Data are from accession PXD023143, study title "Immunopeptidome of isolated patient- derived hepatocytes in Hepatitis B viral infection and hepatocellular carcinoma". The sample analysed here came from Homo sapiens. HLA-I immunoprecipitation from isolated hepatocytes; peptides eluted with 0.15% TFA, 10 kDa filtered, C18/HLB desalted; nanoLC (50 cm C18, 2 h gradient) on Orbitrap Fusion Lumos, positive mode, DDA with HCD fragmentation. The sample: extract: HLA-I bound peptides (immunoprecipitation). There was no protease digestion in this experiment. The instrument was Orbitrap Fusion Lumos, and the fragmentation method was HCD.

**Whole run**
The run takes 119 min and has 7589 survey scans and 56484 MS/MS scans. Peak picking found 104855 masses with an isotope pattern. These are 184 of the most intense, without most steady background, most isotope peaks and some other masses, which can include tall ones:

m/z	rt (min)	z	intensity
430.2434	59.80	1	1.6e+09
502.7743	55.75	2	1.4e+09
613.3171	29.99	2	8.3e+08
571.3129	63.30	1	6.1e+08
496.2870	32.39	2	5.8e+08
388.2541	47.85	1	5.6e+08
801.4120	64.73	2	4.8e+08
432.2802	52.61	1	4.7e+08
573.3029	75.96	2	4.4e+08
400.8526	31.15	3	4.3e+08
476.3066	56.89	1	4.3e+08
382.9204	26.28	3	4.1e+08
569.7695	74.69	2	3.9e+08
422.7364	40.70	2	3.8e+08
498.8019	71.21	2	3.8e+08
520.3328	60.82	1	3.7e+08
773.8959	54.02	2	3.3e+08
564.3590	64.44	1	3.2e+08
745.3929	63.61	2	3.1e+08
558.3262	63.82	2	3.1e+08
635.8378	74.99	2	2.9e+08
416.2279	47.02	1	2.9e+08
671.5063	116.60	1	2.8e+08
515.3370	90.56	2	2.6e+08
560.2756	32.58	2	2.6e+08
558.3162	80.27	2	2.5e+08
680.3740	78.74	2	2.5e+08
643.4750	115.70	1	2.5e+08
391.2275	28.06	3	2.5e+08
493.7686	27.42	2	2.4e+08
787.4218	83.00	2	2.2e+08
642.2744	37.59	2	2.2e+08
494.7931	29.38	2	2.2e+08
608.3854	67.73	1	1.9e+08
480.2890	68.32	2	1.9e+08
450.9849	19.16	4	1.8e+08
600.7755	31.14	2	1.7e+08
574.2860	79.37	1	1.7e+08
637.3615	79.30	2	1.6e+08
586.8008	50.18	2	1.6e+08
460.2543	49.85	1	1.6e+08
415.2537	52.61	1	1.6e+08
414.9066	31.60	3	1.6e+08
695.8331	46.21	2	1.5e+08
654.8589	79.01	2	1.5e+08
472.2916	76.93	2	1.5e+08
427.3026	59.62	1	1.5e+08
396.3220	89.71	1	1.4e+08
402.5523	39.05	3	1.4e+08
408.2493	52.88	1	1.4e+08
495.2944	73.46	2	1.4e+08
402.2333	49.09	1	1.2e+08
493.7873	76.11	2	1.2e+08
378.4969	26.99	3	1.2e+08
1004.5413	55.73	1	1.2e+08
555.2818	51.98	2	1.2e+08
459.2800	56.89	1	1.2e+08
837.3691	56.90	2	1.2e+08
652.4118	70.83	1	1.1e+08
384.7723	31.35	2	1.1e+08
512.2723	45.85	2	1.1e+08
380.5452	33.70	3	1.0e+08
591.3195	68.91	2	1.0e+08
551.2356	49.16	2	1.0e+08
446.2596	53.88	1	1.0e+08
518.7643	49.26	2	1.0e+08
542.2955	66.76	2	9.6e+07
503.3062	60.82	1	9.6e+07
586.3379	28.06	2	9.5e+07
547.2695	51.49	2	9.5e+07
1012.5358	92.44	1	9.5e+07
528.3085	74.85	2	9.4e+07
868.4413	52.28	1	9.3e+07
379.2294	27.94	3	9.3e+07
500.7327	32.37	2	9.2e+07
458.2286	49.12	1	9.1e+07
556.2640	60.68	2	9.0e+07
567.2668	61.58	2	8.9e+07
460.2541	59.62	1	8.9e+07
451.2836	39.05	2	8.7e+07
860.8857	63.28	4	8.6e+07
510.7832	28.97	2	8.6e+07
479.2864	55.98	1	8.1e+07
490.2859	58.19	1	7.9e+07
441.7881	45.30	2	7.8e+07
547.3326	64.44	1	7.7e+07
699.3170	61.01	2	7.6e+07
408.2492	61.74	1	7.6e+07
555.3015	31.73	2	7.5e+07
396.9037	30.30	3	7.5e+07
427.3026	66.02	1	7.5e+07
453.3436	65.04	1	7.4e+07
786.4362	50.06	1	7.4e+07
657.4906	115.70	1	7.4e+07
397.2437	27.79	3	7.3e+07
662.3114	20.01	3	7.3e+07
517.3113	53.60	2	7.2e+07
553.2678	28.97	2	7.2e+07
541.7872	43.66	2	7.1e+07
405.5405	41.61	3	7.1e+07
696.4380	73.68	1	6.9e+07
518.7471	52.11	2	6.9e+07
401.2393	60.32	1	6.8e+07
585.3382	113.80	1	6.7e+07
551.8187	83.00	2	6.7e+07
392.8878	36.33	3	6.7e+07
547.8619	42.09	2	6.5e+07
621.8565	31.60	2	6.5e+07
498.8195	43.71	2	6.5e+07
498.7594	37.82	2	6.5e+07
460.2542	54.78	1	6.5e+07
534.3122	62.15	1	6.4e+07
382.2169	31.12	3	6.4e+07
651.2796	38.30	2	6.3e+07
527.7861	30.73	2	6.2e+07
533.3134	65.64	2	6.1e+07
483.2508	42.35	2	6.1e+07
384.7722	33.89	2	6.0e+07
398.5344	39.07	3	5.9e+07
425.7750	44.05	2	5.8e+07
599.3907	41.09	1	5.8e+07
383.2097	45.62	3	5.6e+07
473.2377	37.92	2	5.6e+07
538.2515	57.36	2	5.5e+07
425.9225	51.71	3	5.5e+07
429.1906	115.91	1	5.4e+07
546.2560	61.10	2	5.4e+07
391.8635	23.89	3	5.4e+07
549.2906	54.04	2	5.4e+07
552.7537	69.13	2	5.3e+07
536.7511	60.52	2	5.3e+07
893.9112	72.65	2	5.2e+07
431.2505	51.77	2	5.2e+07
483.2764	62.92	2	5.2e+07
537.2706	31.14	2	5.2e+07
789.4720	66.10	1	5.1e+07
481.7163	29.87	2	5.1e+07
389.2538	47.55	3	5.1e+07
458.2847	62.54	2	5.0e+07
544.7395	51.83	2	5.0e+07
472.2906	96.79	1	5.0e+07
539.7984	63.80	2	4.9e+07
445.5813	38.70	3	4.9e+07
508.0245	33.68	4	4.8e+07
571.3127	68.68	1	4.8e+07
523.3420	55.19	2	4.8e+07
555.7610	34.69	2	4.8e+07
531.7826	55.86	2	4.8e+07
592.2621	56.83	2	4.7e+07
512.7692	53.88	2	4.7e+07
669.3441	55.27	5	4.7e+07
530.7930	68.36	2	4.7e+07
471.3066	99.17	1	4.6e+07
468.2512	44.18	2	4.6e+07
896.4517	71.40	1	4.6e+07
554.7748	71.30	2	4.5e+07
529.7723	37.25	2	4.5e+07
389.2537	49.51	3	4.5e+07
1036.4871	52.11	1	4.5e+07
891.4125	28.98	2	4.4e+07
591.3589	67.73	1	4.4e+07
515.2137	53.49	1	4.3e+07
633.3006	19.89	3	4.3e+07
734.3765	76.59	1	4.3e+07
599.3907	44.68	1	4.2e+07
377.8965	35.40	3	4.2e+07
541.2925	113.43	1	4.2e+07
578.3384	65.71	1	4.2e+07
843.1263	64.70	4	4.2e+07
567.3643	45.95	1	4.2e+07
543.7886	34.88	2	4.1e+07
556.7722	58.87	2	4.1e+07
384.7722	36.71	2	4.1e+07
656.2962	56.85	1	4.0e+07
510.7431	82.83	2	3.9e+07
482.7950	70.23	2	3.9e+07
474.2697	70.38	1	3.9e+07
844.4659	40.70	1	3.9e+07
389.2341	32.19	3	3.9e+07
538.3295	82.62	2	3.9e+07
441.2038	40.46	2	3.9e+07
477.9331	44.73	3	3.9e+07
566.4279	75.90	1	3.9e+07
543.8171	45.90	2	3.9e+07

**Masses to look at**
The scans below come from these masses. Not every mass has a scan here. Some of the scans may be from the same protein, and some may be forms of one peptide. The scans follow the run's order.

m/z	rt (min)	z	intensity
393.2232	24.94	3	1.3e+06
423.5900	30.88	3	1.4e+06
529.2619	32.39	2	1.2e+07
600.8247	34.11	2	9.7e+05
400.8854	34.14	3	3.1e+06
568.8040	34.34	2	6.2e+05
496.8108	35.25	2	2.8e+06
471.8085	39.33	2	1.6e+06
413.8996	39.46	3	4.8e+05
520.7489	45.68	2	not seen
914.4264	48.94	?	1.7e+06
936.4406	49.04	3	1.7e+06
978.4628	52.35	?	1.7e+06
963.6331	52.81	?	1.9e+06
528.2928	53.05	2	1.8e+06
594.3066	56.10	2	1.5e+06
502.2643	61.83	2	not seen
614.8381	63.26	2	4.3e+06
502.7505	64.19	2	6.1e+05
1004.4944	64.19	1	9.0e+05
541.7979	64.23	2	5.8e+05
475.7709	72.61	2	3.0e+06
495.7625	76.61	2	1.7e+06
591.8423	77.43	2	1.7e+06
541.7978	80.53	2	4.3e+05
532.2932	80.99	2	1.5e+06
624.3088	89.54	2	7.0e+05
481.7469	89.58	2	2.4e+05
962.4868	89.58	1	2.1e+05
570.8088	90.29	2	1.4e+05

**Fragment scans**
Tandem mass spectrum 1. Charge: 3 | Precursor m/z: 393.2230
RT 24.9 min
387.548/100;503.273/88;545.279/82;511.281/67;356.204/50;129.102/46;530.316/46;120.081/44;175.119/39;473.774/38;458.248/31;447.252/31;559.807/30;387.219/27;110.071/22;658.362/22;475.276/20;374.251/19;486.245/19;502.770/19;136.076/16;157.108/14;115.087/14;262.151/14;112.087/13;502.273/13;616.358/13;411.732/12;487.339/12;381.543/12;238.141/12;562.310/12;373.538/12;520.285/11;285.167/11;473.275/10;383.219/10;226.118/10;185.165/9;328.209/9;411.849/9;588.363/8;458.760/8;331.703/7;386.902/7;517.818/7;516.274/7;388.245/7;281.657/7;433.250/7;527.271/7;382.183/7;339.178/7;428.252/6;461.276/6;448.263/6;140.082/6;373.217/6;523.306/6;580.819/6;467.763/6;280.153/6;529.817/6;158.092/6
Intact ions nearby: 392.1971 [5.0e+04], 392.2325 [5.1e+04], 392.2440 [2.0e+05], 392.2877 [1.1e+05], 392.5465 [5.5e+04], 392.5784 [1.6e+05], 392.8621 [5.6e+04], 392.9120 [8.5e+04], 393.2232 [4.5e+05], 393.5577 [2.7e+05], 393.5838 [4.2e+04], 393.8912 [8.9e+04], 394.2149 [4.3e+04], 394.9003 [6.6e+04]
Labelled peaks: [(175.119, "y1 +R"), (262.151, "y2 +S"), (475.276, "y4 +GR"), (238.141, "y4^2+"), (562.310, "y5 +S"), (281.657, "y5^2+"), (411.732, "y7^2+ +FL"), (447.252, "y8^2+ +A"), (511.281, "y9^2+ +Q"), (285.167, "b2 +RQ"), (356.204, "b3 +A"), (503.273, "b4 +F"), (616.358, "b5 +L"), (458.760, "b8^2+ +SGR"), (502.273, "b9^2+ +S"), (157.108, "y1-H2O"), (158.092, "y1-NH3"), (458.248, "y4-NH3"), (545.279, "y5-NH3"), (658.362, "y6-NH3"), (502.770, "y9-NH3^2+"), (339.178, "b3-NH3"), (486.245, "b4-NH3"), (328.209, "a3"), (588.363, "a5"), (387.219, "p-H2O^3+"), (387.548, "p-NH3^3+"), (112.087, "imm. R-NH3"), (120.081, "imm. F")]
Rank 1: RQAFLSGRSR
Match probability: 99%
Runners-up: none found
Protein: Aldehyde dehydrogenase family 3 member A2 (ALDH3A2, P51648)

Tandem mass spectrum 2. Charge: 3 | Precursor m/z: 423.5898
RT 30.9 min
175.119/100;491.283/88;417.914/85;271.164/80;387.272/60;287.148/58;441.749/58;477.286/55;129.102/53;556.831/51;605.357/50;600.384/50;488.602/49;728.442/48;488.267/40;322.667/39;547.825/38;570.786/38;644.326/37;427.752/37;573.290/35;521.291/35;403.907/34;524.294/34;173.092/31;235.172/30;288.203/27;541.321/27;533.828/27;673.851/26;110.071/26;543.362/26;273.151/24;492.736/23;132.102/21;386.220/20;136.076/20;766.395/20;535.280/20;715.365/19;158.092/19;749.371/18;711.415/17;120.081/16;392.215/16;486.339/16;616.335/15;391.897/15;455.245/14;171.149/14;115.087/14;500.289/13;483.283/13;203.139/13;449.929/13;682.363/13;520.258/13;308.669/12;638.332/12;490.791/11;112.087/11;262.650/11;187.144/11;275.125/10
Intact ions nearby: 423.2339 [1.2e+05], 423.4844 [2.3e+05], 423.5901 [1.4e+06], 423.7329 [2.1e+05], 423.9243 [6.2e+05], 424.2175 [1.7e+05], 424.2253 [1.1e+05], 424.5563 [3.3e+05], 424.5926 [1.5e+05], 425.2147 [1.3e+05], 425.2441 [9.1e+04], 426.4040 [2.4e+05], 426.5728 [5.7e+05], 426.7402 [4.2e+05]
Labelled peaks: [(175.119, "y1 +R"), (288.203, "y2 +L"), (387.272, "y3 +V"), (486.339, "y4 +V"), (543.362, "y5 +G"), (600.384, "y6 +G"), (728.442, "y7 +Q"), (500.289, "y9^2+ +RD"), (556.831, "y10^2+ +L"), (541.321, "b4"), (271.164, "b4^2+"), (392.215, "b7^2+ +QGG"), (441.749, "b8^2+ +V"), (491.283, "b9^2+ +V"), (547.825, "b10^2+ +L"), (158.092, "y1-NH3"), (711.415, "y7-NH3"), (524.294, "b4-NH3"), (262.650, "b4-NH3^2+"), (766.395, "b7-NH3"), (417.914, "p-NH3^3+"), (112.087, "imm. R-NH3")]
Rank 1: RLRDQGGVVLR
Match probability: 99%
Runners-up: none found
Protein: Bromodomain-containing protein 1 (BRD1, O95696)

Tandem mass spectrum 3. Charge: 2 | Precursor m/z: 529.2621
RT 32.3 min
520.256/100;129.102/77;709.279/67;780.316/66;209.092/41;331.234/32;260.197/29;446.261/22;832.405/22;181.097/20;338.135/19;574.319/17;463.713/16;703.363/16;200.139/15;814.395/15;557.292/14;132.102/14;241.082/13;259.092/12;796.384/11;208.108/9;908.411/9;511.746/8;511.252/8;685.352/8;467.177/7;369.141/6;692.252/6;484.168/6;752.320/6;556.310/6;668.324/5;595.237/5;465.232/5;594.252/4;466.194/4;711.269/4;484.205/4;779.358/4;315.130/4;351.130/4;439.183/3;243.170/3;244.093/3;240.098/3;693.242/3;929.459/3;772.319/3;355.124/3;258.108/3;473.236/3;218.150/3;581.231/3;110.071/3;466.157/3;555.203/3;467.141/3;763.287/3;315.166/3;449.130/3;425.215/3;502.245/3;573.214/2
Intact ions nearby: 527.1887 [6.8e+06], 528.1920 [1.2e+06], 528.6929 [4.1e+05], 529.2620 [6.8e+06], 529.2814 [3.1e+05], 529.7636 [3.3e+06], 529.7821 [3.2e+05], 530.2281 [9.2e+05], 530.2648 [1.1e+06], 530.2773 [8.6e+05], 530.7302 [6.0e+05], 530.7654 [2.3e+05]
Labelled peaks: [(132.102, "y1 +L"), (260.197, "y2 +K"), (331.234, "y3 +A"), (446.261, "y4 +D"), (574.319, "y5 +Q"), (703.363, "y6 +E"), (832.405, "y7 +E"), (929.459, "y8 +P"), (465.232, "y8^2+"), (484.205, "b4"), (463.713, "b8^2+"), (243.170, "y2-NH3"), (556.310, "y5-H2O"), (557.292, "y5-NH3"), (685.352, "y6-H2O"), (814.395, "y7-H2O"), (208.108, "b2-H2O"), (209.092, "b2-NH3"), (338.135, "b3-NH3"), (466.194, "b4-H2O"), (467.177, "b4-NH3"), (594.252, "b5-H2O"), (595.237, "b5-NH3"), (709.279, "b6-H2O"), (780.316, "b7-H2O"), (908.411, "b8-H2O"), (520.256, "p-H2O^2+"), (200.139, "internal AK"), (240.098, "internal EQ-H2O"), (241.082, "internal EE-H2O"), (244.093, "internal QD"), (258.108, "internal EQ"), (259.092, "internal EE"), (315.130, "internal QDA"), (315.166, "internal DAK")]
Rank 1: QPEEQDAKL
Match probability: 99%
Runners-up: none found
Protein: Glutathione S-transferase A2 (GSTA2, P09210)

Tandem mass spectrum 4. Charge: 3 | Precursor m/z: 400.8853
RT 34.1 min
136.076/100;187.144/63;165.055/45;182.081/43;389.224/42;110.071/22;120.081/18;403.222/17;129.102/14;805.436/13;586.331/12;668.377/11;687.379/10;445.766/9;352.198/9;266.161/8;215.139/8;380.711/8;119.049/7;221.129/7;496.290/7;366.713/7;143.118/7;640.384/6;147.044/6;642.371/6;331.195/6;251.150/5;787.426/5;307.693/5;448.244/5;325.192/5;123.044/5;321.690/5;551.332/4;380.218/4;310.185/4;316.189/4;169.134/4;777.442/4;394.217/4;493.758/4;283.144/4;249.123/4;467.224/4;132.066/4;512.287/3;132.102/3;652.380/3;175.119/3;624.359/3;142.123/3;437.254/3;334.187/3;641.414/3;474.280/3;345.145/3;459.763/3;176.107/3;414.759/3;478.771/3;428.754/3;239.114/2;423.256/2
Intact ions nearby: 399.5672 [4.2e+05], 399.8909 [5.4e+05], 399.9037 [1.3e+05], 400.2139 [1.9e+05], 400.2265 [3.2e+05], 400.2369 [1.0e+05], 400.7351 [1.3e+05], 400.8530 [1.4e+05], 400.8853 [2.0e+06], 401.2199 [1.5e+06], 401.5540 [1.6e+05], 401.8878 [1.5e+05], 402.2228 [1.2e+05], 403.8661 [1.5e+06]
Labelled peaks: [(182.081, "y1 +Y"), (345.145, "y2 +Y"), (493.758, "y7^2+"), (215.139, "b2 +TL"), (352.198, "b3 +H"), (428.754, "b7^2+"), (334.187, "b3-H2O"), (187.144, "a2"), (221.129, "internal TF-CO"), (249.123, "internal TF"), (251.150, "internal LH"), (266.161, "internal HK"), (110.071, "imm. H"), (120.081, "imm. F"), (136.076, "imm. Y")]
Rank 1: TLHKKTFYY
Match probability: 95%
Runners-up: none found
Protein: 60S ribosomal export protein NMD3 (NMD3, Q96D46)

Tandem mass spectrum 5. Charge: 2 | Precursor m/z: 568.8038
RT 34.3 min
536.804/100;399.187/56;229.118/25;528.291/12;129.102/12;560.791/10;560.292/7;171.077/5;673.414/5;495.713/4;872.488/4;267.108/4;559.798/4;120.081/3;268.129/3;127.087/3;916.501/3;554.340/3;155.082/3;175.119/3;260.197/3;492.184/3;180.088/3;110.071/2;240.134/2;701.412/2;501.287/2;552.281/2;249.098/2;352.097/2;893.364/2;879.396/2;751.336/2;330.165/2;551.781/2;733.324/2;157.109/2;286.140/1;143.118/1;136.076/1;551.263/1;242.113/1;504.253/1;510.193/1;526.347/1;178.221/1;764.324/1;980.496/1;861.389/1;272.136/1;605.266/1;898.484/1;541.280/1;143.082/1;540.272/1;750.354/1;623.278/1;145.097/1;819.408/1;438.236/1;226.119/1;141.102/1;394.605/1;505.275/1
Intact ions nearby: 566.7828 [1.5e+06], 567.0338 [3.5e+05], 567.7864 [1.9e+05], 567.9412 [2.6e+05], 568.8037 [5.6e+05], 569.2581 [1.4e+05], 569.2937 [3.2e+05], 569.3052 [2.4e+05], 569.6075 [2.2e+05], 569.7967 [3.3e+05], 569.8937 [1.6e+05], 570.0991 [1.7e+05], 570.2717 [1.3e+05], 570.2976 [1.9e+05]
Labelled peaks: [(175.119, "y1 +R"), (980.496, "y8"), (554.340, "b5"), (701.412, "b6 +F"), (157.109, "y1-H2O"), (272.136, "y2-NH3"), (916.501, "y8-CH4SO"), (898.484, "b8-CH4SO"), (526.347, "a5"), (673.414, "a6"), (536.804, "p-CH4SO^2+"), (559.798, "p-H2O^2+"), (560.292, "p-NH3^2+"), (120.081, "imm. F"), (560.791, "p-NH3^2+ 13C")]
Rank 1: RGQIVFM[Oxidation]NR
Match probability: 45%
Runners-up: none found
Protein: Complement C4-A (C4A, P0C0L4) (or a close relative), if the peptide is right

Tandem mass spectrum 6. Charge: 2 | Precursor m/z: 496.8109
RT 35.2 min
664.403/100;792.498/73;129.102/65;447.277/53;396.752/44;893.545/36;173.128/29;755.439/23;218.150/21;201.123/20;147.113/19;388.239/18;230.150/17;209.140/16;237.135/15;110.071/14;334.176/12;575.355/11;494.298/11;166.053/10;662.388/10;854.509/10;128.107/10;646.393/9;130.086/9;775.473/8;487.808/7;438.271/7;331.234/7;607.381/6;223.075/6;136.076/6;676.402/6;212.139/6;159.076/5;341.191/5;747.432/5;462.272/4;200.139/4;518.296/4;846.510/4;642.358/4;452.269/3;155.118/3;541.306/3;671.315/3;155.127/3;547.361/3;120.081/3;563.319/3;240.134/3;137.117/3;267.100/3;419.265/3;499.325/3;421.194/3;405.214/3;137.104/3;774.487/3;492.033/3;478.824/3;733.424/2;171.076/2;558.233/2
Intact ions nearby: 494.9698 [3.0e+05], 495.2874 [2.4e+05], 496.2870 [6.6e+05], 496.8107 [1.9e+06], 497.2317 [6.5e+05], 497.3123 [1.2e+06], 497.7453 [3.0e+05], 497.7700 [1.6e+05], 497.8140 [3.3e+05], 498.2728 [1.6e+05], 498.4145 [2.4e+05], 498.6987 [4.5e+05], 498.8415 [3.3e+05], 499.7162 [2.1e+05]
Labelled peaks: [(147.113, "y1 +K"), (218.150, "y2 +A"), (331.234, "y3 +I"), (494.298, "y4 +Y"), (607.381, "y5 +L"), (664.403, "y6 +G"), (792.498, "y7 +K"), (396.752, "y7^2+"), (893.545, "y8 +T"), (447.277, "y8^2+"), (201.123, "b2 +VT"), (499.325, "b5 +KGL"), (662.388, "b6 +Y"), (775.473, "b7 +I"), (388.239, "b7^2+"), (846.510, "b8 +A"), (129.102, "y1-H2O"), (130.086, "y1-NH3"), (200.139, "y2-H2O"), (438.271, "y8-H2O^2+"), (173.128, "a2"), (487.808, "p-H2O^2+"), (212.139, "internal TK-H2O"), (230.150, "internal TK"), (334.176, "internal GLY"), (462.272, "internal KGLY"), (136.076, "imm. Y")]
Rank 1: VTKGLYIAK
Match probability: 99%
Runners-up: none found
Protein: Spartin (SPART, Q8N0X7)

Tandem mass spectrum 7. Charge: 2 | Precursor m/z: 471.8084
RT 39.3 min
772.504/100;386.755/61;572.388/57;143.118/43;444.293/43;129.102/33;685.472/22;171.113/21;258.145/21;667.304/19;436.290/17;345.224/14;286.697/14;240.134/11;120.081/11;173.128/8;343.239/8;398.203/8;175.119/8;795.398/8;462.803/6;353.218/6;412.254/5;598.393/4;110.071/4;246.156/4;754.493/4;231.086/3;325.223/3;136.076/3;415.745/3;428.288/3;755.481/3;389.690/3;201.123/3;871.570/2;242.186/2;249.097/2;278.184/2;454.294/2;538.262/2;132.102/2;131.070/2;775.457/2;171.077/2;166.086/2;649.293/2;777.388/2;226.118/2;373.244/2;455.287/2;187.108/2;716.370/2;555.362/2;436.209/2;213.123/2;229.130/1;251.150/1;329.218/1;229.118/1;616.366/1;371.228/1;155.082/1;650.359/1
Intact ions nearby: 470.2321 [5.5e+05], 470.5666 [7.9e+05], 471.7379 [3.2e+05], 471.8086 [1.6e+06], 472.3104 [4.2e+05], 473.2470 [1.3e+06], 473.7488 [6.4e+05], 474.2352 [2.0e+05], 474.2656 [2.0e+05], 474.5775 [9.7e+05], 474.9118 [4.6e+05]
Labelled peaks: [(175.119, "y1 +R"), (246.156, "y2 +A"), (345.224, "y3 +V"), (444.293, "y4 +V"), (572.388, "y5 +K"), (286.697, "y5^2+"), (685.472, "y6 +L"), (343.239, "y6^2+"), (772.504, "y7 +S"), (386.755, "y7^2+"), (871.570, "y8 +V"), (436.290, "y8^2+"), (171.113, "b2 +AV"), (258.145, "b3 +S"), (371.228, "b4 +L"), (598.393, "b6 +KV"), (229.130, "y2-NH3"), (555.362, "y5-NH3"), (278.184, "y5-NH3^2+"), (754.493, "y7-H2O"), (755.481, "y7-NH3"), (240.134, "b3-H2O"), (353.218, "b4-H2O"), (143.118, "a2"), (462.803, "p-H2O^2+"), (173.128, "internal SL-CO"), (187.108, "internal VS"), (201.123, "internal SL"), (242.186, "internal LK"), (329.218, "internal SLK"), (428.288, "internal VSLK")]
Rank 1: AVSLKVVAR
Match probability: 99%
Runners-up: none found
Protein: Complement C4-A (C4A, P0C0L4) (or a close relative)

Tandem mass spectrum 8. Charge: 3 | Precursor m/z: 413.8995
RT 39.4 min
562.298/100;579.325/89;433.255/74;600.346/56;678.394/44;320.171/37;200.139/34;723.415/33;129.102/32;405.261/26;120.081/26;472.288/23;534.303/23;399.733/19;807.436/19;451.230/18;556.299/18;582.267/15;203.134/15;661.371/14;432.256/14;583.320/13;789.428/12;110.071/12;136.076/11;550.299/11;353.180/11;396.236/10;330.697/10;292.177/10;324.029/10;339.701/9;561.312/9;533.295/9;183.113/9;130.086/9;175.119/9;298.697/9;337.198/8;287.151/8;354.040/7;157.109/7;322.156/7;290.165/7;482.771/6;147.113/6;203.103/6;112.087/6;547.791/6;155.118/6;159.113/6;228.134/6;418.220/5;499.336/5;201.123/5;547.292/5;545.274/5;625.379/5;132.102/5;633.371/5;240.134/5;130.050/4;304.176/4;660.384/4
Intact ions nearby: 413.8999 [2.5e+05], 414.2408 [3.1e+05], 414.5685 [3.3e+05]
Labelled peaks: [(147.113, "y1 +K"), (432.256, "y3 +RE"), (579.325, "y4 +F"), (290.165, "y4^2+"), (678.394, "y5 +V"), (339.701, "y5^2+"), (807.436, "y6 +E"), (320.171, "b2 +RY"), (433.255, "b3 +I"), (562.298, "b4 +E"), (661.371, "b5 +V"), (482.771, "b7^2+ +FR"), (547.292, "b8^2+ +E"), (129.102, "y1-H2O"), (130.086, "y1-NH3"), (561.312, "y4-H2O"), (660.384, "y5-H2O"), (330.697, "y5-H2O^2+"), (789.428, "y6-H2O"), (533.295, "y8-H2O^2+"), (545.274, "b4-NH3"), (292.177, "a2"), (405.261, "a3"), (534.303, "a4"), (633.371, "a5"), (304.176, "internal FR"), (112.087, "imm. R-NH3"), (120.081, "imm. F"), (136.076, "imm. Y"), (547.791, "b8^2+ 13C")]
Rank 1: RYIEVFREK
Match probability: 99%
Runners-up: none found
Protein: Probable RNA-binding protein 19 (RBM19, Q9Y4C8)

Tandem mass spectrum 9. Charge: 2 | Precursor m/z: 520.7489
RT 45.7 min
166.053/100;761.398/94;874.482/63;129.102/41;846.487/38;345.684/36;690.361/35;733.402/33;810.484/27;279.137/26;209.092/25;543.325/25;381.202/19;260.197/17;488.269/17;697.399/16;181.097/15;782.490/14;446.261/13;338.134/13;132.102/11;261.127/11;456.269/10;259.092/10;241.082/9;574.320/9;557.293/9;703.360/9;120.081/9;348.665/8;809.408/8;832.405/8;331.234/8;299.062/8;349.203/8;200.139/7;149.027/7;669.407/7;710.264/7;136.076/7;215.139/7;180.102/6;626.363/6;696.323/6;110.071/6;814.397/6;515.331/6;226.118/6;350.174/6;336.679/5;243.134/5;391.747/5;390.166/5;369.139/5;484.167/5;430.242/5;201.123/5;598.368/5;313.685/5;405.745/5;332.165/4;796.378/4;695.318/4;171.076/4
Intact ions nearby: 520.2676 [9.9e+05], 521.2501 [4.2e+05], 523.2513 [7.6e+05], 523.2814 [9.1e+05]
Relative to scan 3, this peptide measures about 17.03 Da lighter. Recurring here: scan 3's y1, y2, y3, y4, y5, y6 and y7.
Labelled peaks: [(132.102, "y1 +L"), (260.197, "y2 +K"), (331.234, "y3 +A"), (446.261, "y4 +D"), (574.320, "y5 +Q"), (703.360, "y6 +E"), (832.405, "y7 +E"), (209.092, "b2 +[Gln->pyro-Glu]-QP"), (338.134, "b3 +E"), (710.264, "b6 +EQD"), (557.293, "y5-NH3"), (814.397, "y7-H2O"), (181.097, "a2")]
Rank 1: [Gln->pyro-Glu]-QPEEQDAKL
Match probability: 99%
Runners-up: none found
Protein: Glutathione S-transferase A2 (GSTA2, P09210)

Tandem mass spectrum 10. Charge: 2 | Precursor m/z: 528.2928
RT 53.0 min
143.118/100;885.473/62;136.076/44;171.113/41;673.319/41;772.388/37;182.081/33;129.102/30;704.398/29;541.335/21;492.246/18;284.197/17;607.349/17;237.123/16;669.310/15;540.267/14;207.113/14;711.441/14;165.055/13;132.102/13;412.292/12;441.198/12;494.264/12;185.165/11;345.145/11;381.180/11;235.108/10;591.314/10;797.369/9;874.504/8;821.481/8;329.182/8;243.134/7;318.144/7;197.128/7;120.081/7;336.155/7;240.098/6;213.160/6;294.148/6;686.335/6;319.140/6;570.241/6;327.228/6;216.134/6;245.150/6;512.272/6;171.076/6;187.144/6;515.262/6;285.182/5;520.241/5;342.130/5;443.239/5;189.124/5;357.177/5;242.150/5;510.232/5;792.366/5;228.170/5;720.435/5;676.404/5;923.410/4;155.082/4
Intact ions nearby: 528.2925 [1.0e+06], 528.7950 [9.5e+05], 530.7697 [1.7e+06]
Labelled peaks: [(182.081, "y1 +Y"), (345.145, "y2 +Y"), (673.319, "y5 +KAE"), (772.388, "y6 +V"), (885.473, "y7 +L"), (443.239, "y7^2+"), (171.113, "b2 +AV"), (284.197, "b3 +L"), (711.441, "b7"), (874.504, "b8 +Y"), (143.118, "a2"), (185.165, "internal VL-CO"), (213.160, "internal VL"), (228.170, "internal VK"), (329.182, "internal KAE"), (412.292, "internal LVKA"), (492.246, "internal KAEY"), (136.076, "imm. Y")]
Rank 1: AVLVKAEYY
Match probability: 99%
Runners-up: none found
Protein: Aldehyde dehydrogenase family 3 member A2 (ALDH3A2, P51648)
Probably mixed in: VPEDVEQQL (2+, m/z 528.76): y1 132.102, b2 197.128, b4 441.198, b5 540.267, b6 669.310, b7 797.369

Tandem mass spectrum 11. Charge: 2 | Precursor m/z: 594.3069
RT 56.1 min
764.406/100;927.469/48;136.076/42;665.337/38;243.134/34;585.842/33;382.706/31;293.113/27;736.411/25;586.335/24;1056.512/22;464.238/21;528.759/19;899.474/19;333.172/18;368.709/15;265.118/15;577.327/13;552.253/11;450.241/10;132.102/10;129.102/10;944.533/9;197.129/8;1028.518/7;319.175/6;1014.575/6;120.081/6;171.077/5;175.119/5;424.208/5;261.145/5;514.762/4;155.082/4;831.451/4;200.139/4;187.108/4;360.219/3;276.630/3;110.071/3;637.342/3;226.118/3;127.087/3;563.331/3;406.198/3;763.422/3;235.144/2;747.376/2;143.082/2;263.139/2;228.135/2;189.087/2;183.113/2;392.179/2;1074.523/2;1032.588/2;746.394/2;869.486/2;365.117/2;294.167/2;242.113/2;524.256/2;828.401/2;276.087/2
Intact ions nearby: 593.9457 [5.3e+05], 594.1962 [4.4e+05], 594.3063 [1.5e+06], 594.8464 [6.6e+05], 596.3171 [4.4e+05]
Labelled peaks: [(132.102, "y1 +L"), (261.145, "y2 +E"), (424.208, "y3 +Y"), (294.167, "b2 +HR"), (552.253, "b4 +EE"), (276.630, "b4^2+"), (665.337, "b5 +L"), (333.172, "b5^2+"), (764.406, "b6 +V"), (382.706, "b6^2+"), (927.469, "b7 +Y"), (464.238, "b7^2+"), (1056.512, "b8 +E"), (528.759, "b8^2+"), (243.134, "y2-H2O"), (406.198, "y3-H2O"), (746.394, "b6-H2O"), (747.376, "b6-NH3"), (524.256, "a4"), (637.342, "a5"), (736.411, "a6"), (899.474, "a7"), (1028.518, "a8"), (235.144, "internal VY-CO"), (263.139, "internal VY"), (265.118, "internal YE-CO"), (293.113, "internal YE"), (392.179, "internal VYE"), (110.071, "imm. H"), (136.076, "imm. Y")]
Rank 1: HREELVYEL
Match probability: 99%
Runners-up: none found
Protein: Complement C4-A (C4A, P0C0L4) (or a close relative)

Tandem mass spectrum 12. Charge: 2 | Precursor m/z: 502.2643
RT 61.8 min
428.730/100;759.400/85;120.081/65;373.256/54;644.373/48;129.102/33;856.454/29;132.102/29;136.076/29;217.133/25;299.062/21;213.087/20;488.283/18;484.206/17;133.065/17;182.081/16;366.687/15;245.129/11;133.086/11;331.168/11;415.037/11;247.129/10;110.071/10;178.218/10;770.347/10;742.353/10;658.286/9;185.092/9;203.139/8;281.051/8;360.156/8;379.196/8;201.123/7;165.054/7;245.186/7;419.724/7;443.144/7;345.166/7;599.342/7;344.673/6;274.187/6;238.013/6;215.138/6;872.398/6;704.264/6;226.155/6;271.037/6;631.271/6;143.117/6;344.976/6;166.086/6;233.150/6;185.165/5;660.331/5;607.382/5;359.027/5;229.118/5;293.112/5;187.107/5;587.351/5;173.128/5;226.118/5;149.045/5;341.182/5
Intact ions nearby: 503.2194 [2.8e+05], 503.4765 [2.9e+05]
Labelled peaks: [(274.187, "y2 +RV"), (373.256, "y3 +V"), (488.283, "y4 +D"), (587.351, "y5 +V"), (644.373, "y6 +G"), (759.400, "y7 +D"), (856.454, "y8 +P"), (428.730, "y8^2+"), (245.129, "b2 +FP"), (360.156, "b3 +D"), (631.271, "b6 +GVD"), (419.724, "y8-H2O^2+"), (217.133, "a2"), (185.092, "internal PD-CO"), (213.087, "internal PD"), (484.206, "internal PDGVD"), (120.081, "imm. F")]
Rank 1: FPDGVDVRV
Match probability: 99%
Runners-up: none found
Protein: Lysosomal phospholipase A and acyltransferase (PLA2G15, Q8NCC3)

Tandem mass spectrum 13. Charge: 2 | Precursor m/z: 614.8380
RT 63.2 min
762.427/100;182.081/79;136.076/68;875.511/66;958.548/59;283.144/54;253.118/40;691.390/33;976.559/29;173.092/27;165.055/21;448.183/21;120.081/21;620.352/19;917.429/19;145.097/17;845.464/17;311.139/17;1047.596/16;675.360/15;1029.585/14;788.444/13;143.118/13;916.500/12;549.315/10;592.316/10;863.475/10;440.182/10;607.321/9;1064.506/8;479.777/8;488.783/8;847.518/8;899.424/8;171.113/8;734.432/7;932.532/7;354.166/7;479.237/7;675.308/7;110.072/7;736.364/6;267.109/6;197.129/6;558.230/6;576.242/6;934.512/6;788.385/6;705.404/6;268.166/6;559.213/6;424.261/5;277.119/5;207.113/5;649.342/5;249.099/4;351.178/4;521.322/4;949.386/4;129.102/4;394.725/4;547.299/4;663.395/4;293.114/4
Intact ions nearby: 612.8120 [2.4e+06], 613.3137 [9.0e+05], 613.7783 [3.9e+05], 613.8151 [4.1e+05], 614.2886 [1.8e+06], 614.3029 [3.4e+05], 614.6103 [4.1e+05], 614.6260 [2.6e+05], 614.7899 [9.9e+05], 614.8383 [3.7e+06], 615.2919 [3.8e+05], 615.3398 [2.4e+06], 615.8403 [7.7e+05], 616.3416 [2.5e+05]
Labelled peaks: [(182.081, "y1 +Y"), (253.118, "y2 +A"), (354.166, "y3 +T"), (171.113, "b2 +GL"), (549.315, "b6"), (620.352, "b7 +A"), (691.390, "b8 +A"), (762.427, "b9 +A"), (875.511, "b10 +I"), (976.559, "b11 +T"), (488.783, "b11^2+"), (1047.596, "b12 +A"), (958.548, "b11-H2O"), (479.777, "b11-H2O^2+"), (1029.585, "b12-H2O"), (143.118, "a2"), (521.322, "a6"), (663.395, "a8"), (734.432, "a9"), (847.518, "a10"), (145.097, "internal TA-CO"), (173.092, "internal TA"), (351.178, "internal AHAA"), (110.072, "imm. H"), (136.076, "imm. Y")]
Rank 1: GLLGAHAAAITAY
Match probability: 99%
Runners-up: none found
Protein: Complement C4-A (C4A, P0C0L4) (or a close relative)

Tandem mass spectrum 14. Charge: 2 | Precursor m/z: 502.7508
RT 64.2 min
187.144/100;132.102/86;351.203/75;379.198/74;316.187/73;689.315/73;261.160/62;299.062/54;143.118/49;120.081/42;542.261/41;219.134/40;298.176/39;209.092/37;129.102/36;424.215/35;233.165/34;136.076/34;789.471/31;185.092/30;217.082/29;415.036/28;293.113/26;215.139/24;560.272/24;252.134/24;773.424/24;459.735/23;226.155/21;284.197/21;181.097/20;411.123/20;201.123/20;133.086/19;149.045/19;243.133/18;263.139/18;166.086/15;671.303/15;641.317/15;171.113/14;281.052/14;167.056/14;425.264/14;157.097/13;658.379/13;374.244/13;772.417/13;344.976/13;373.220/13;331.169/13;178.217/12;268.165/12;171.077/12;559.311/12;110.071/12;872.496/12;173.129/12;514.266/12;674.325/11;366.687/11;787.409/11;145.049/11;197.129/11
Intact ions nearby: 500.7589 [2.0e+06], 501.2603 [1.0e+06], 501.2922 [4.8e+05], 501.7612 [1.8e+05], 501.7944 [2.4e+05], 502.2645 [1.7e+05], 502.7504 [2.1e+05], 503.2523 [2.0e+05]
Labelled peaks: [(132.102, "y1 +L"), (219.134, "y2 +S"), (316.187, "y3 +P"), (560.272, "b5"), (689.315, "b6 +E"), (201.123, "y2-H2O"), (298.176, "y3-H2O"), (209.092, "b2-H2O"), (379.198, "b4-H2O"), (542.261, "b5-H2O"), (671.303, "b6-H2O"), (268.165, "internal PAV"), (136.076, "imm. Y")]
Rank 1: EPAVYEPSL
Match probability: 90%
Runners-up: none found
Protein: Mitogen-activated protein kinase kinase kinase 8 (MAP3K8, P41279)

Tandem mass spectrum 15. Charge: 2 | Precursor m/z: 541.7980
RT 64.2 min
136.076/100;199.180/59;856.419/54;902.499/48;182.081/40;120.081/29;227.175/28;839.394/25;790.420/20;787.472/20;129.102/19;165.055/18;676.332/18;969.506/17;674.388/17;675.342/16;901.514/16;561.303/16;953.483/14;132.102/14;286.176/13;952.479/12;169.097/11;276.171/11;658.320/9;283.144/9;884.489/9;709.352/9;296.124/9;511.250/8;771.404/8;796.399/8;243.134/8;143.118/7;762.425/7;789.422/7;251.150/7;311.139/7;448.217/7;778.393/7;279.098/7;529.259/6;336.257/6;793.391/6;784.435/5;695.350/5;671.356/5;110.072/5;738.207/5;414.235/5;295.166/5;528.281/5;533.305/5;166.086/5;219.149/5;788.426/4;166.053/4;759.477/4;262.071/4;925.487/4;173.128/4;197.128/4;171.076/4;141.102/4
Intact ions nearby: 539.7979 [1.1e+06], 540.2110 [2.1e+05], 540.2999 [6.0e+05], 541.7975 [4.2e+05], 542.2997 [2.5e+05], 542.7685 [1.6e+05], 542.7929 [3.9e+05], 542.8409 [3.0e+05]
Labelled peaks: [(182.081, "y1 +Y"), (296.124, "y2 +N"), (709.352, "y6"), (856.419, "y7 +F"), (969.506, "y8 +L"), (227.175, "b2 +IL"), (674.388, "b6"), (787.472, "b7 +L"), (901.514, "b8 +N"), (279.098, "y2-NH3"), (839.394, "y7-NH3"), (952.479, "y8-NH3"), (884.489, "b8-NH3"), (199.180, "a2"), (759.477, "a7"), (276.171, "internal FK"), (414.235, "internal KGDL"), (448.217, "internal FKGD"), (120.081, "imm. F"), (136.076, "imm. Y")]
Rank 1: ILFKGDLNY
Match probability: 99%
Runners-up: none found
Protein: Damage-control phosphatase ARMT1 (ARMT1, Q9H993)

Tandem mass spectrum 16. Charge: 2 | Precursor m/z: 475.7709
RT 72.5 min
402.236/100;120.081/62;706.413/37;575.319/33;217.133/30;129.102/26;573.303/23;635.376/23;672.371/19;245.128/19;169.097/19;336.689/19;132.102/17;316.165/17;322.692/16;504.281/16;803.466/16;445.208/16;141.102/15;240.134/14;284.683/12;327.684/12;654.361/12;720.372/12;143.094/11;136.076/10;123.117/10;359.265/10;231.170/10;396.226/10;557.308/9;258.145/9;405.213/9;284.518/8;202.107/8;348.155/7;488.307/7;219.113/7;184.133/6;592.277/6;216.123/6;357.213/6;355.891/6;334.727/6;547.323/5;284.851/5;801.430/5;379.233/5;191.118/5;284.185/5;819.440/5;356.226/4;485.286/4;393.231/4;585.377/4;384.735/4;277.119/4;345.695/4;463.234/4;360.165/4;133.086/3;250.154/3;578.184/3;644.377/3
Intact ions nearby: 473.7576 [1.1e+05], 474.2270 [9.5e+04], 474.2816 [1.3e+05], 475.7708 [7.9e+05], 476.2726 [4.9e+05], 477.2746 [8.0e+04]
Labelled peaks: [(132.102, "y1 +L"), (231.170, "y2 +V"), (359.265, "y3 +K"), (488.307, "y4 +E"), (635.376, "y5 +F"), (706.413, "y6 +A"), (803.466, "y7 +P"), (402.236, "y7^2+"), (245.128, "b2 +FP"), (316.165, "b3 +A"), (463.234, "b4 +F"), (592.277, "b5 +E"), (720.372, "b6 +K"), (819.440, "b7 +V"), (393.231, "y7-H2O^2+"), (801.430, "b7-H2O"), (217.133, "a2"), (141.102, "internal PA-CO"), (169.097, "internal PA"), (191.118, "internal AF-CO"), (219.113, "internal AF"), (240.134, "internal EK-H2O"), (258.145, "internal EK"), (277.119, "internal FE"), (348.155, "internal AFE"), (357.213, "internal EKV"), (405.213, "internal FEK"), (445.208, "internal PAFE"), (504.281, "internal FEKV"), (573.303, "internal PAFEK"), (672.371, "internal PAFEKV"), (120.081, "imm. F")]
Rank 1: FPAFEKVL
Match probability: 99%
Runners-up: none found
Protein: Glutathione S-transferase A2 (GSTA2, P09210) (or a close relative)

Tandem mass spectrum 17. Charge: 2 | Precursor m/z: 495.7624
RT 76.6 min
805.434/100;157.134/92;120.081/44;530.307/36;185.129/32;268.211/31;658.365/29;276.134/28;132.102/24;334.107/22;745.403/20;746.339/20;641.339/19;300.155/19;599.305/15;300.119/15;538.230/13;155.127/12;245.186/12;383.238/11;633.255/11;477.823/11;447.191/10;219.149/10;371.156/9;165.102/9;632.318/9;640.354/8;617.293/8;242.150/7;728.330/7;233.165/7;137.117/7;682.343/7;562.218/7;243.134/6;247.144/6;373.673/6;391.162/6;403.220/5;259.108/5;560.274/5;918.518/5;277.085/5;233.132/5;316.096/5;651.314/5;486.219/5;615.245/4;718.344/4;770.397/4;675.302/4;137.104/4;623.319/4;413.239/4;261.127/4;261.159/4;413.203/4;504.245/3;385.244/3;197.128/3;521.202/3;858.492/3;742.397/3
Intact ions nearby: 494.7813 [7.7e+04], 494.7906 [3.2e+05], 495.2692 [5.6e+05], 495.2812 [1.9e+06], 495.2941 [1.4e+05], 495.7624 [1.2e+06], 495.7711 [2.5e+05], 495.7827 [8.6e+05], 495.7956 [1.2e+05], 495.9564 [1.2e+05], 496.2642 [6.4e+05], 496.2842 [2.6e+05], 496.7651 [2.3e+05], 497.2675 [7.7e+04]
Labelled peaks: [(132.102, "y1 +L"), (245.186, "y2 +I"), (185.129, "b2 +IA"), (300.155, "b3 +D"), (413.239, "b4 +L"), (599.305, "b6 +GE"), (746.339, "b7 +M[Oxidation]"), (560.274, "y5-H2O"), (742.397, "y7-CH4SO"), (682.343, "b7-CH4SO"), (728.330, "b7-H2O"), (157.134, "a2"), (385.244, "a4"), (718.344, "a7"), (316.096, "internal GEM[Oxidation]-H2O"), (334.107, "internal GEM[Oxidation]"), (447.191, "internal LGEM[Oxidation]")]
Rank 1: IADLGEM[Oxidation]IL
Match probability: 95%
Runners-up: none found
Protein: Glutathione S-transferase A2 (GSTA2, P09210) (or a close relative)

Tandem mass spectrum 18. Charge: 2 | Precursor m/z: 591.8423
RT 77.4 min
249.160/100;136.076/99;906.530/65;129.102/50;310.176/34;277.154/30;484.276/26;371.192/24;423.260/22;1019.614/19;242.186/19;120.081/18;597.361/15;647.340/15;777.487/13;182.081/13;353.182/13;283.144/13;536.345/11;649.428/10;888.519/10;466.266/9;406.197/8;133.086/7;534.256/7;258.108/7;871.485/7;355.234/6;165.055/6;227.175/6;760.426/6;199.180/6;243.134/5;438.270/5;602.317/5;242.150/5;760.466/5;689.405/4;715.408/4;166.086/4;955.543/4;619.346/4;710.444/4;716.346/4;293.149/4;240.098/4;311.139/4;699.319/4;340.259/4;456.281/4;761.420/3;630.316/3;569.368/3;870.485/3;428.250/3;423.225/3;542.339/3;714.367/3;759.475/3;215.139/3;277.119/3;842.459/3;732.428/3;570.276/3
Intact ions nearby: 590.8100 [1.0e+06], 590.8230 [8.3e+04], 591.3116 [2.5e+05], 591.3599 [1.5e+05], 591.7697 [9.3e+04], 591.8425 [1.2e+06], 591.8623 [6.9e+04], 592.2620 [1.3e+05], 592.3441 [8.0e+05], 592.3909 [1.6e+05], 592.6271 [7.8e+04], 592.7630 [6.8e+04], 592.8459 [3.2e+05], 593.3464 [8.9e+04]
Labelled peaks: [(182.081, "y1 +Y"), (310.176, "y2 +K"), (423.260, "y3 +L"), (536.345, "y4 +I"), (649.428, "y5 +L"), (777.487, "y6 +Q"), (906.530, "y7 +E"), (1019.614, "y8 +L"), (277.154, "b2 +YL"), (406.197, "b3 +E"), (534.256, "b4 +Q"), (647.340, "b5 +L"), (760.426, "b6 +I"), (293.149, "y2-NH3"), (760.466, "y6-NH3"), (888.519, "y7-H2O"), (630.316, "b5-NH3"), (249.160, "a2"), (619.346, "a5"), (732.428, "a6"), (199.180, "internal LI-CO"), (215.139, "internal LE-CO"), (227.175, "internal LI"), (240.098, "internal EQ-H2O"), (242.150, "internal QL"), (242.186, "internal LK"), (243.134, "internal LE"), (258.108, "internal EQ"), (340.259, "internal LIL"), (353.182, "internal LEQ-H2O"), (355.234, "internal QLI"), (371.192, "internal LEQ"), (484.276, "internal LEQL"), (136.076, "imm. Y")]
Rank 1: YLEQLILKY
Match probability: 99%
Runners-up: none found
Protein: 60S ribosomal export protein NMD3 (NMD3, Q96D46)

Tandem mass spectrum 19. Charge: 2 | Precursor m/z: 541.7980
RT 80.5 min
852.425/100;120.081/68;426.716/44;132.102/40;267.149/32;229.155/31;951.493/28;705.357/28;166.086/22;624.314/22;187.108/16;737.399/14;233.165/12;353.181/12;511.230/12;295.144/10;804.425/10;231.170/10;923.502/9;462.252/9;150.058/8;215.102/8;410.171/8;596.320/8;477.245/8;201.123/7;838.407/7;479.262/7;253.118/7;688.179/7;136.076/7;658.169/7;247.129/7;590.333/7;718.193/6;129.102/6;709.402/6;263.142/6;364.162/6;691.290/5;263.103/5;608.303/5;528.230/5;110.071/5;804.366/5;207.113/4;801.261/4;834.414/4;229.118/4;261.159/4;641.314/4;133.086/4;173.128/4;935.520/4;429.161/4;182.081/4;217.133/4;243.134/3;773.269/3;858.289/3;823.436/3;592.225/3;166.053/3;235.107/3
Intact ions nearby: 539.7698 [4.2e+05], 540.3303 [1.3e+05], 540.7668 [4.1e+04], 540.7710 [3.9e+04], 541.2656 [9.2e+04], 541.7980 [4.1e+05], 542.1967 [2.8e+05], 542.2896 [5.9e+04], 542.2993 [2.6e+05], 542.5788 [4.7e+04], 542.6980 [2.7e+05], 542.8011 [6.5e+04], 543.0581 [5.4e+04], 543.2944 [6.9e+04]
Labelled peaks: [(132.102, "y1 +L"), (231.170, "y2 +V"), (935.520, "y8"), (511.230, "b4"), (624.314, "b5 +L"), (737.399, "b6 +I"), (852.425, "b7 +D"), (426.716, "b7^2+"), (951.493, "b8 +V"), (834.414, "b7-H2O"), (217.133, "a2"), (596.320, "a5"), (709.402, "a6"), (923.502, "a8"), (187.108, "internal DV-CO"), (201.123, "internal ID-CO"), (215.102, "internal DV"), (229.118, "internal ID"), (364.162, "internal PEH"), (477.245, "internal PEHL"), (479.262, "internal HLID"), (590.333, "internal PEHLI"), (705.357, "internal PEHLID"), (110.071, "imm. H"), (120.081, "imm. F")]
Rank 1: FPEHLIDVL
Match probability: 99%
Runners-up: none found
Protein: Atypical kinase COQ8A, mitochondrial (COQ8A, Q8NI60)

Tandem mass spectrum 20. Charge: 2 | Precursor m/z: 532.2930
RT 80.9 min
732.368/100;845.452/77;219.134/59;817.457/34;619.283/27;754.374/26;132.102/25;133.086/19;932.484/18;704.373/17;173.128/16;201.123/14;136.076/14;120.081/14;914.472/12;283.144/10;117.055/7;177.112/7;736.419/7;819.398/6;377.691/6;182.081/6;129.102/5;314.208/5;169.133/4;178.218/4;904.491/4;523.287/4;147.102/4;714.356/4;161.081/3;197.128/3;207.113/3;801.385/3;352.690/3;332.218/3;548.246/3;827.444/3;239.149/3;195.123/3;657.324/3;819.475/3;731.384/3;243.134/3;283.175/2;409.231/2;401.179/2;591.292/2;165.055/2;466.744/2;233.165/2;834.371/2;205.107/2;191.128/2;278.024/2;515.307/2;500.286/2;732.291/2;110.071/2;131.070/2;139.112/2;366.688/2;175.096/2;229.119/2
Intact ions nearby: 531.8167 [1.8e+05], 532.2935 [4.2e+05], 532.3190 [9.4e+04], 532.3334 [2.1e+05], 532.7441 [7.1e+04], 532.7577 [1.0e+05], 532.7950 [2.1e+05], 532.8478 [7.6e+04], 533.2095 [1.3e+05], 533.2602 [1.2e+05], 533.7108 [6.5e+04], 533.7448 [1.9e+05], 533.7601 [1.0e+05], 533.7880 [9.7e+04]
Labelled peaks: [(132.102, "y1 +L"), (219.134, "y2 +S"), (332.218, "y3 +L"), (401.179, "b3 +ERD"), (548.246, "b4 +F"), (619.283, "b5 +A"), (732.368, "b6 +L"), (366.688, "b6^2+"), (845.452, "b7 +L"), (932.484, "b8 +S"), (466.744, "b8^2+"), (201.123, "y2-H2O"), (314.208, "y3-H2O"), (714.356, "b6-H2O"), (827.444, "b7-H2O"), (914.472, "b8-H2O"), (591.292, "a5"), (704.373, "a6"), (817.457, "a7"), (904.491, "a8"), (523.287, "p-H2O^2+"), (120.081, "imm. F")]
Rank 1: ERDFALLSL
Match probability: 99%
Runners-up: none found
Protein: Complement C4-A (C4A, P0C0L4) (or a close relative)

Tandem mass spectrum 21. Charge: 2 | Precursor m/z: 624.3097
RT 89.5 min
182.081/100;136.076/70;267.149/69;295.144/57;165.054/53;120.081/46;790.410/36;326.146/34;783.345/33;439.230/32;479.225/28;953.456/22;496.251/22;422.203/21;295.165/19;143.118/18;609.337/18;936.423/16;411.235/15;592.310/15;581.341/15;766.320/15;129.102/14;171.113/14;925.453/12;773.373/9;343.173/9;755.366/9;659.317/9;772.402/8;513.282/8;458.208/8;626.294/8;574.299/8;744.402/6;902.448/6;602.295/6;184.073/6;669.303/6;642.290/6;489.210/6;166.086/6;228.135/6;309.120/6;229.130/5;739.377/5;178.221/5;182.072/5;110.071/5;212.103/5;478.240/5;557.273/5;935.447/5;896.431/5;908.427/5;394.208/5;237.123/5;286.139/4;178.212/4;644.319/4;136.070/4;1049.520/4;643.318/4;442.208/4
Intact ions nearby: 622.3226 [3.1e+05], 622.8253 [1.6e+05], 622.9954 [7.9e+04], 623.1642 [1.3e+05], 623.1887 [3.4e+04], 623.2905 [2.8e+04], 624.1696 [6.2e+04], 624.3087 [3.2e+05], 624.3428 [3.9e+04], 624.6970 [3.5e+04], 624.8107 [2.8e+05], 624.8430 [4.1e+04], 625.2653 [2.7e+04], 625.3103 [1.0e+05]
Labelled peaks: [(182.081, "y1 +Y"), (295.165, "y2 +L"), (790.410, "y8"), (295.144, "b2 +FF"), (458.208, "b3 +Y"), (669.303, "b6 +PGG"), (783.345, "b7 +N"), (896.431, "b8 +I"), (953.456, "b9 +G"), (766.320, "b7-NH3"), (935.447, "b9-H2O"), (936.423, "b9-NH3"), (267.149, "a2"), (925.453, "a9"), (143.118, "internal IG-CO"), (171.113, "internal IG"), (212.103, "internal PGG"), (228.135, "internal NI"), (326.146, "internal PGGN"), (439.230, "internal PGGNI"), (496.251, "internal PGGNIG"), (120.081, "imm. F"), (136.076, "imm. Y")]
Rank 1: FFYPGGNIGLY
Match probability: 99%
Runners-up: none found
Protein: Reelin (RELN, P78509)

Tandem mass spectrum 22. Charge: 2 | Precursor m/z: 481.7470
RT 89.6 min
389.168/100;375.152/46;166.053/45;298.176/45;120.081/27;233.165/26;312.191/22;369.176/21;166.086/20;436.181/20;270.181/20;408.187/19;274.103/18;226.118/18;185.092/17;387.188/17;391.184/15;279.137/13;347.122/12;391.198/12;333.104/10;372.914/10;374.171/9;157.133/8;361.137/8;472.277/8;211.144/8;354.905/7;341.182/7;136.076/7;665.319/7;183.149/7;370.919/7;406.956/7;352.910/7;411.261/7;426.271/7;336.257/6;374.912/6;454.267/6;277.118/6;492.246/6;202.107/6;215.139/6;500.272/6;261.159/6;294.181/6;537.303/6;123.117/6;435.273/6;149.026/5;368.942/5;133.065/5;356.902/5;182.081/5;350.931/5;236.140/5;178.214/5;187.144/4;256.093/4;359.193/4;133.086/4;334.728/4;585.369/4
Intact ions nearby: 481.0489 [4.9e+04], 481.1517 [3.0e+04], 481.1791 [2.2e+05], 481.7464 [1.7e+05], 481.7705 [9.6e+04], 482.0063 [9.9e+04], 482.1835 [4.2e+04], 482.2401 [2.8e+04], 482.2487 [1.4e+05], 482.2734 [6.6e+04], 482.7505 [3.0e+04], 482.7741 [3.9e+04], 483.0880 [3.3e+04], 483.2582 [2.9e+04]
Labelled peaks: [(166.053, "y1 +M[Oxidation]"), (279.137, "y2 +I"), (665.319, "y6"), (185.092, "b2 +[Acetyl]-AA"), (298.176, "b3 +I"), (411.261, "b4 +L"), (215.139, "y2-CH4SO"), (270.181, "a3")]
Rank 1: [Acetyl]-AAILGDTIM[Oxidation]
Match probability: 99%
Runners-up: none found
Protein: Atypical kinase COQ8A, mitochondrial (COQ8A, Q8NI60)

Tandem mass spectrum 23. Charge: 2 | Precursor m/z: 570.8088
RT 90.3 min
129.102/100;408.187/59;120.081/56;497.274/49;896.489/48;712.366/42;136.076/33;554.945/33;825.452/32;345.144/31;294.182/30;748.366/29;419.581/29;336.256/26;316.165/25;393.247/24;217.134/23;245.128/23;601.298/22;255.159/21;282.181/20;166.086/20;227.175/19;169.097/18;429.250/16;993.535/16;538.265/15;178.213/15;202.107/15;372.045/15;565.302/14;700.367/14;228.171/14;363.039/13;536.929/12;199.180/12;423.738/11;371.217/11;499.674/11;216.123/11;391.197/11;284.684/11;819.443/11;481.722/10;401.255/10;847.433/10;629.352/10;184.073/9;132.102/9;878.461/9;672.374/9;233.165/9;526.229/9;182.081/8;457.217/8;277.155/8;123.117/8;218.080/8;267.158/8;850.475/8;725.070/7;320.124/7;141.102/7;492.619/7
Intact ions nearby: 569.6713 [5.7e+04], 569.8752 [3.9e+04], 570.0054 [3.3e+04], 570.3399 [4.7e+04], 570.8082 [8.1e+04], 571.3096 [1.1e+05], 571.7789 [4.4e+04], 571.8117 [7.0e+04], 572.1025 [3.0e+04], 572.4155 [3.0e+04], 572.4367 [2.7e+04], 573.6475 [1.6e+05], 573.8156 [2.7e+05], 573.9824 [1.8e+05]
Labelled peaks: [(166.086, "y1 +F"), (294.182, "y2 +K"), (393.247, "y3 +V"), (565.302, "y5 +GD"), (712.366, "y6 +F"), (825.452, "y7 +L"), (896.489, "y8 +A"), (993.535, "y9 +P"), (497.274, "y9^2+"), (245.128, "b2 +FP"), (316.165, "b3 +A"), (429.250, "b4 +L"), (748.366, "b7 +FGD"), (847.433, "b8 +V"), (277.155, "y2-NH3"), (217.134, "a2"), (401.255, "a4"), (819.443, "a8"), (282.181, "internal PAL"), (320.124, "internal FGD"), (601.298, "internal PALFGD"), (120.081, "imm. F")]
Rank 1: FPALFGDVKF
Match probability: 99%
Runners-up: none found
Protein: Uridine phosphorylase 1 (UPP1, Q16831)

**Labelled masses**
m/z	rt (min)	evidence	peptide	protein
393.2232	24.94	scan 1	RQAFLSGRSR	ALDH3A2
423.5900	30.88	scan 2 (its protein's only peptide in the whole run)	RLRDQGGVVLR	BRD1 (rests on one peptide)
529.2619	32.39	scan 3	QPEEQDAKL	GSTA2
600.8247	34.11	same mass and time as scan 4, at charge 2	TLHKKTFYY	NMD3
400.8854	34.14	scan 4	TLHKKTFYY	NMD3
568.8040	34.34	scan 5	RGQIVFM[Oxidation]NR (only a guess)	C4A (or a close relative), if the peptide is right
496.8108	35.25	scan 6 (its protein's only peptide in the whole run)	VTKGLYIAK	SPART (rests on one peptide)
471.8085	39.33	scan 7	AVSLKVVAR	C4A (or a close relative)
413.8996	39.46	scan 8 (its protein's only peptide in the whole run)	RYIEVFREK	RBM19 (rests on one peptide)
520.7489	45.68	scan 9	[Gln->pyro-Glu]-QPEEQDAKL	GSTA2
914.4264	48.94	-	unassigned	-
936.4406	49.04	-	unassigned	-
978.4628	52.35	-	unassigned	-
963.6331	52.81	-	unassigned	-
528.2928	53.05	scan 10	AVLVKAEYY	ALDH3A2
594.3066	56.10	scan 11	HREELVYEL	C4A (or a close relative)
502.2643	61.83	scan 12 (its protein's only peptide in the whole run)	FPDGVDVRV	PLA2G15 (rests on one peptide)
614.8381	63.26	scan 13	GLLGAHAAAITAY	C4A (or a close relative)
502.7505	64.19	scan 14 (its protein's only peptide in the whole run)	EPAVYEPSL	MAP3K8 (rests on one peptide)
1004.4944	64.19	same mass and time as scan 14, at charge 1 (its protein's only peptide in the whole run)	EPAVYEPSL	MAP3K8 (rests on one peptide)
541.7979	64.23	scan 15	ILFKGDLNY	ARMT1
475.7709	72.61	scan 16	FPAFEKVL	GSTA2 (or a close relative)
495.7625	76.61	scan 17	IADLGEM[Oxidation]IL	GSTA2 (or a close relative)
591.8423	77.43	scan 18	YLEQLILKY	NMD3
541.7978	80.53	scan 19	FPEHLIDVL	COQ8A
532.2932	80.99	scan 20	ERDFALLSL	C4A (or a close relative)
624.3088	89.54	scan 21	FFYPGGNIGLY	RELN
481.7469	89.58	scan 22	[Acetyl]-AAILGDTIM[Oxidation]	COQ8A
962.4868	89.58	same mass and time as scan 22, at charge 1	[Acetyl]-AAILGDTIM[Oxidation]	COQ8A
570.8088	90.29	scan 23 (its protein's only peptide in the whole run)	FPALFGDVKF	UPP1 (rests on one peptide)

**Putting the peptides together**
- Scans 1 and 10: 2 peptides of Aldehyde dehydrogenase family 3 member A2 (ALDH3A2, P51648). These scans cover residues 9-18 and 477-485 of its 485 residues.
- Scans 3, 9, 16 and 17: 3 peptides of Glutathione S-transferase A2 (GSTA2, P09210). These scans cover residues 99-107, 113-121 and 133-140 of its 222 residues. 2 of the peptides could also come from a close relative.
- Scans 4 and 18: 2 peptides of 60S ribosomal export protein NMD3 (NMD3, Q96D46). These scans cover residues 163-179 of its 503 residues.
- Scans 7, 11, 13 and 20: 4 peptides of Complement C4-A (C4A, P0C0L4). These scans cover residues 79-87, 908-916, 940-948 and 1186-1198 of its 1744 residues. Each could also come from a close relative. Scan 5 may belong here too.
- Scans 19 and 22: 2 peptides of Atypical kinase COQ8A, mitochondrial (COQ8A, Q8NI60). These scans cover residues 2-10 and 390-398 of its 647 residues.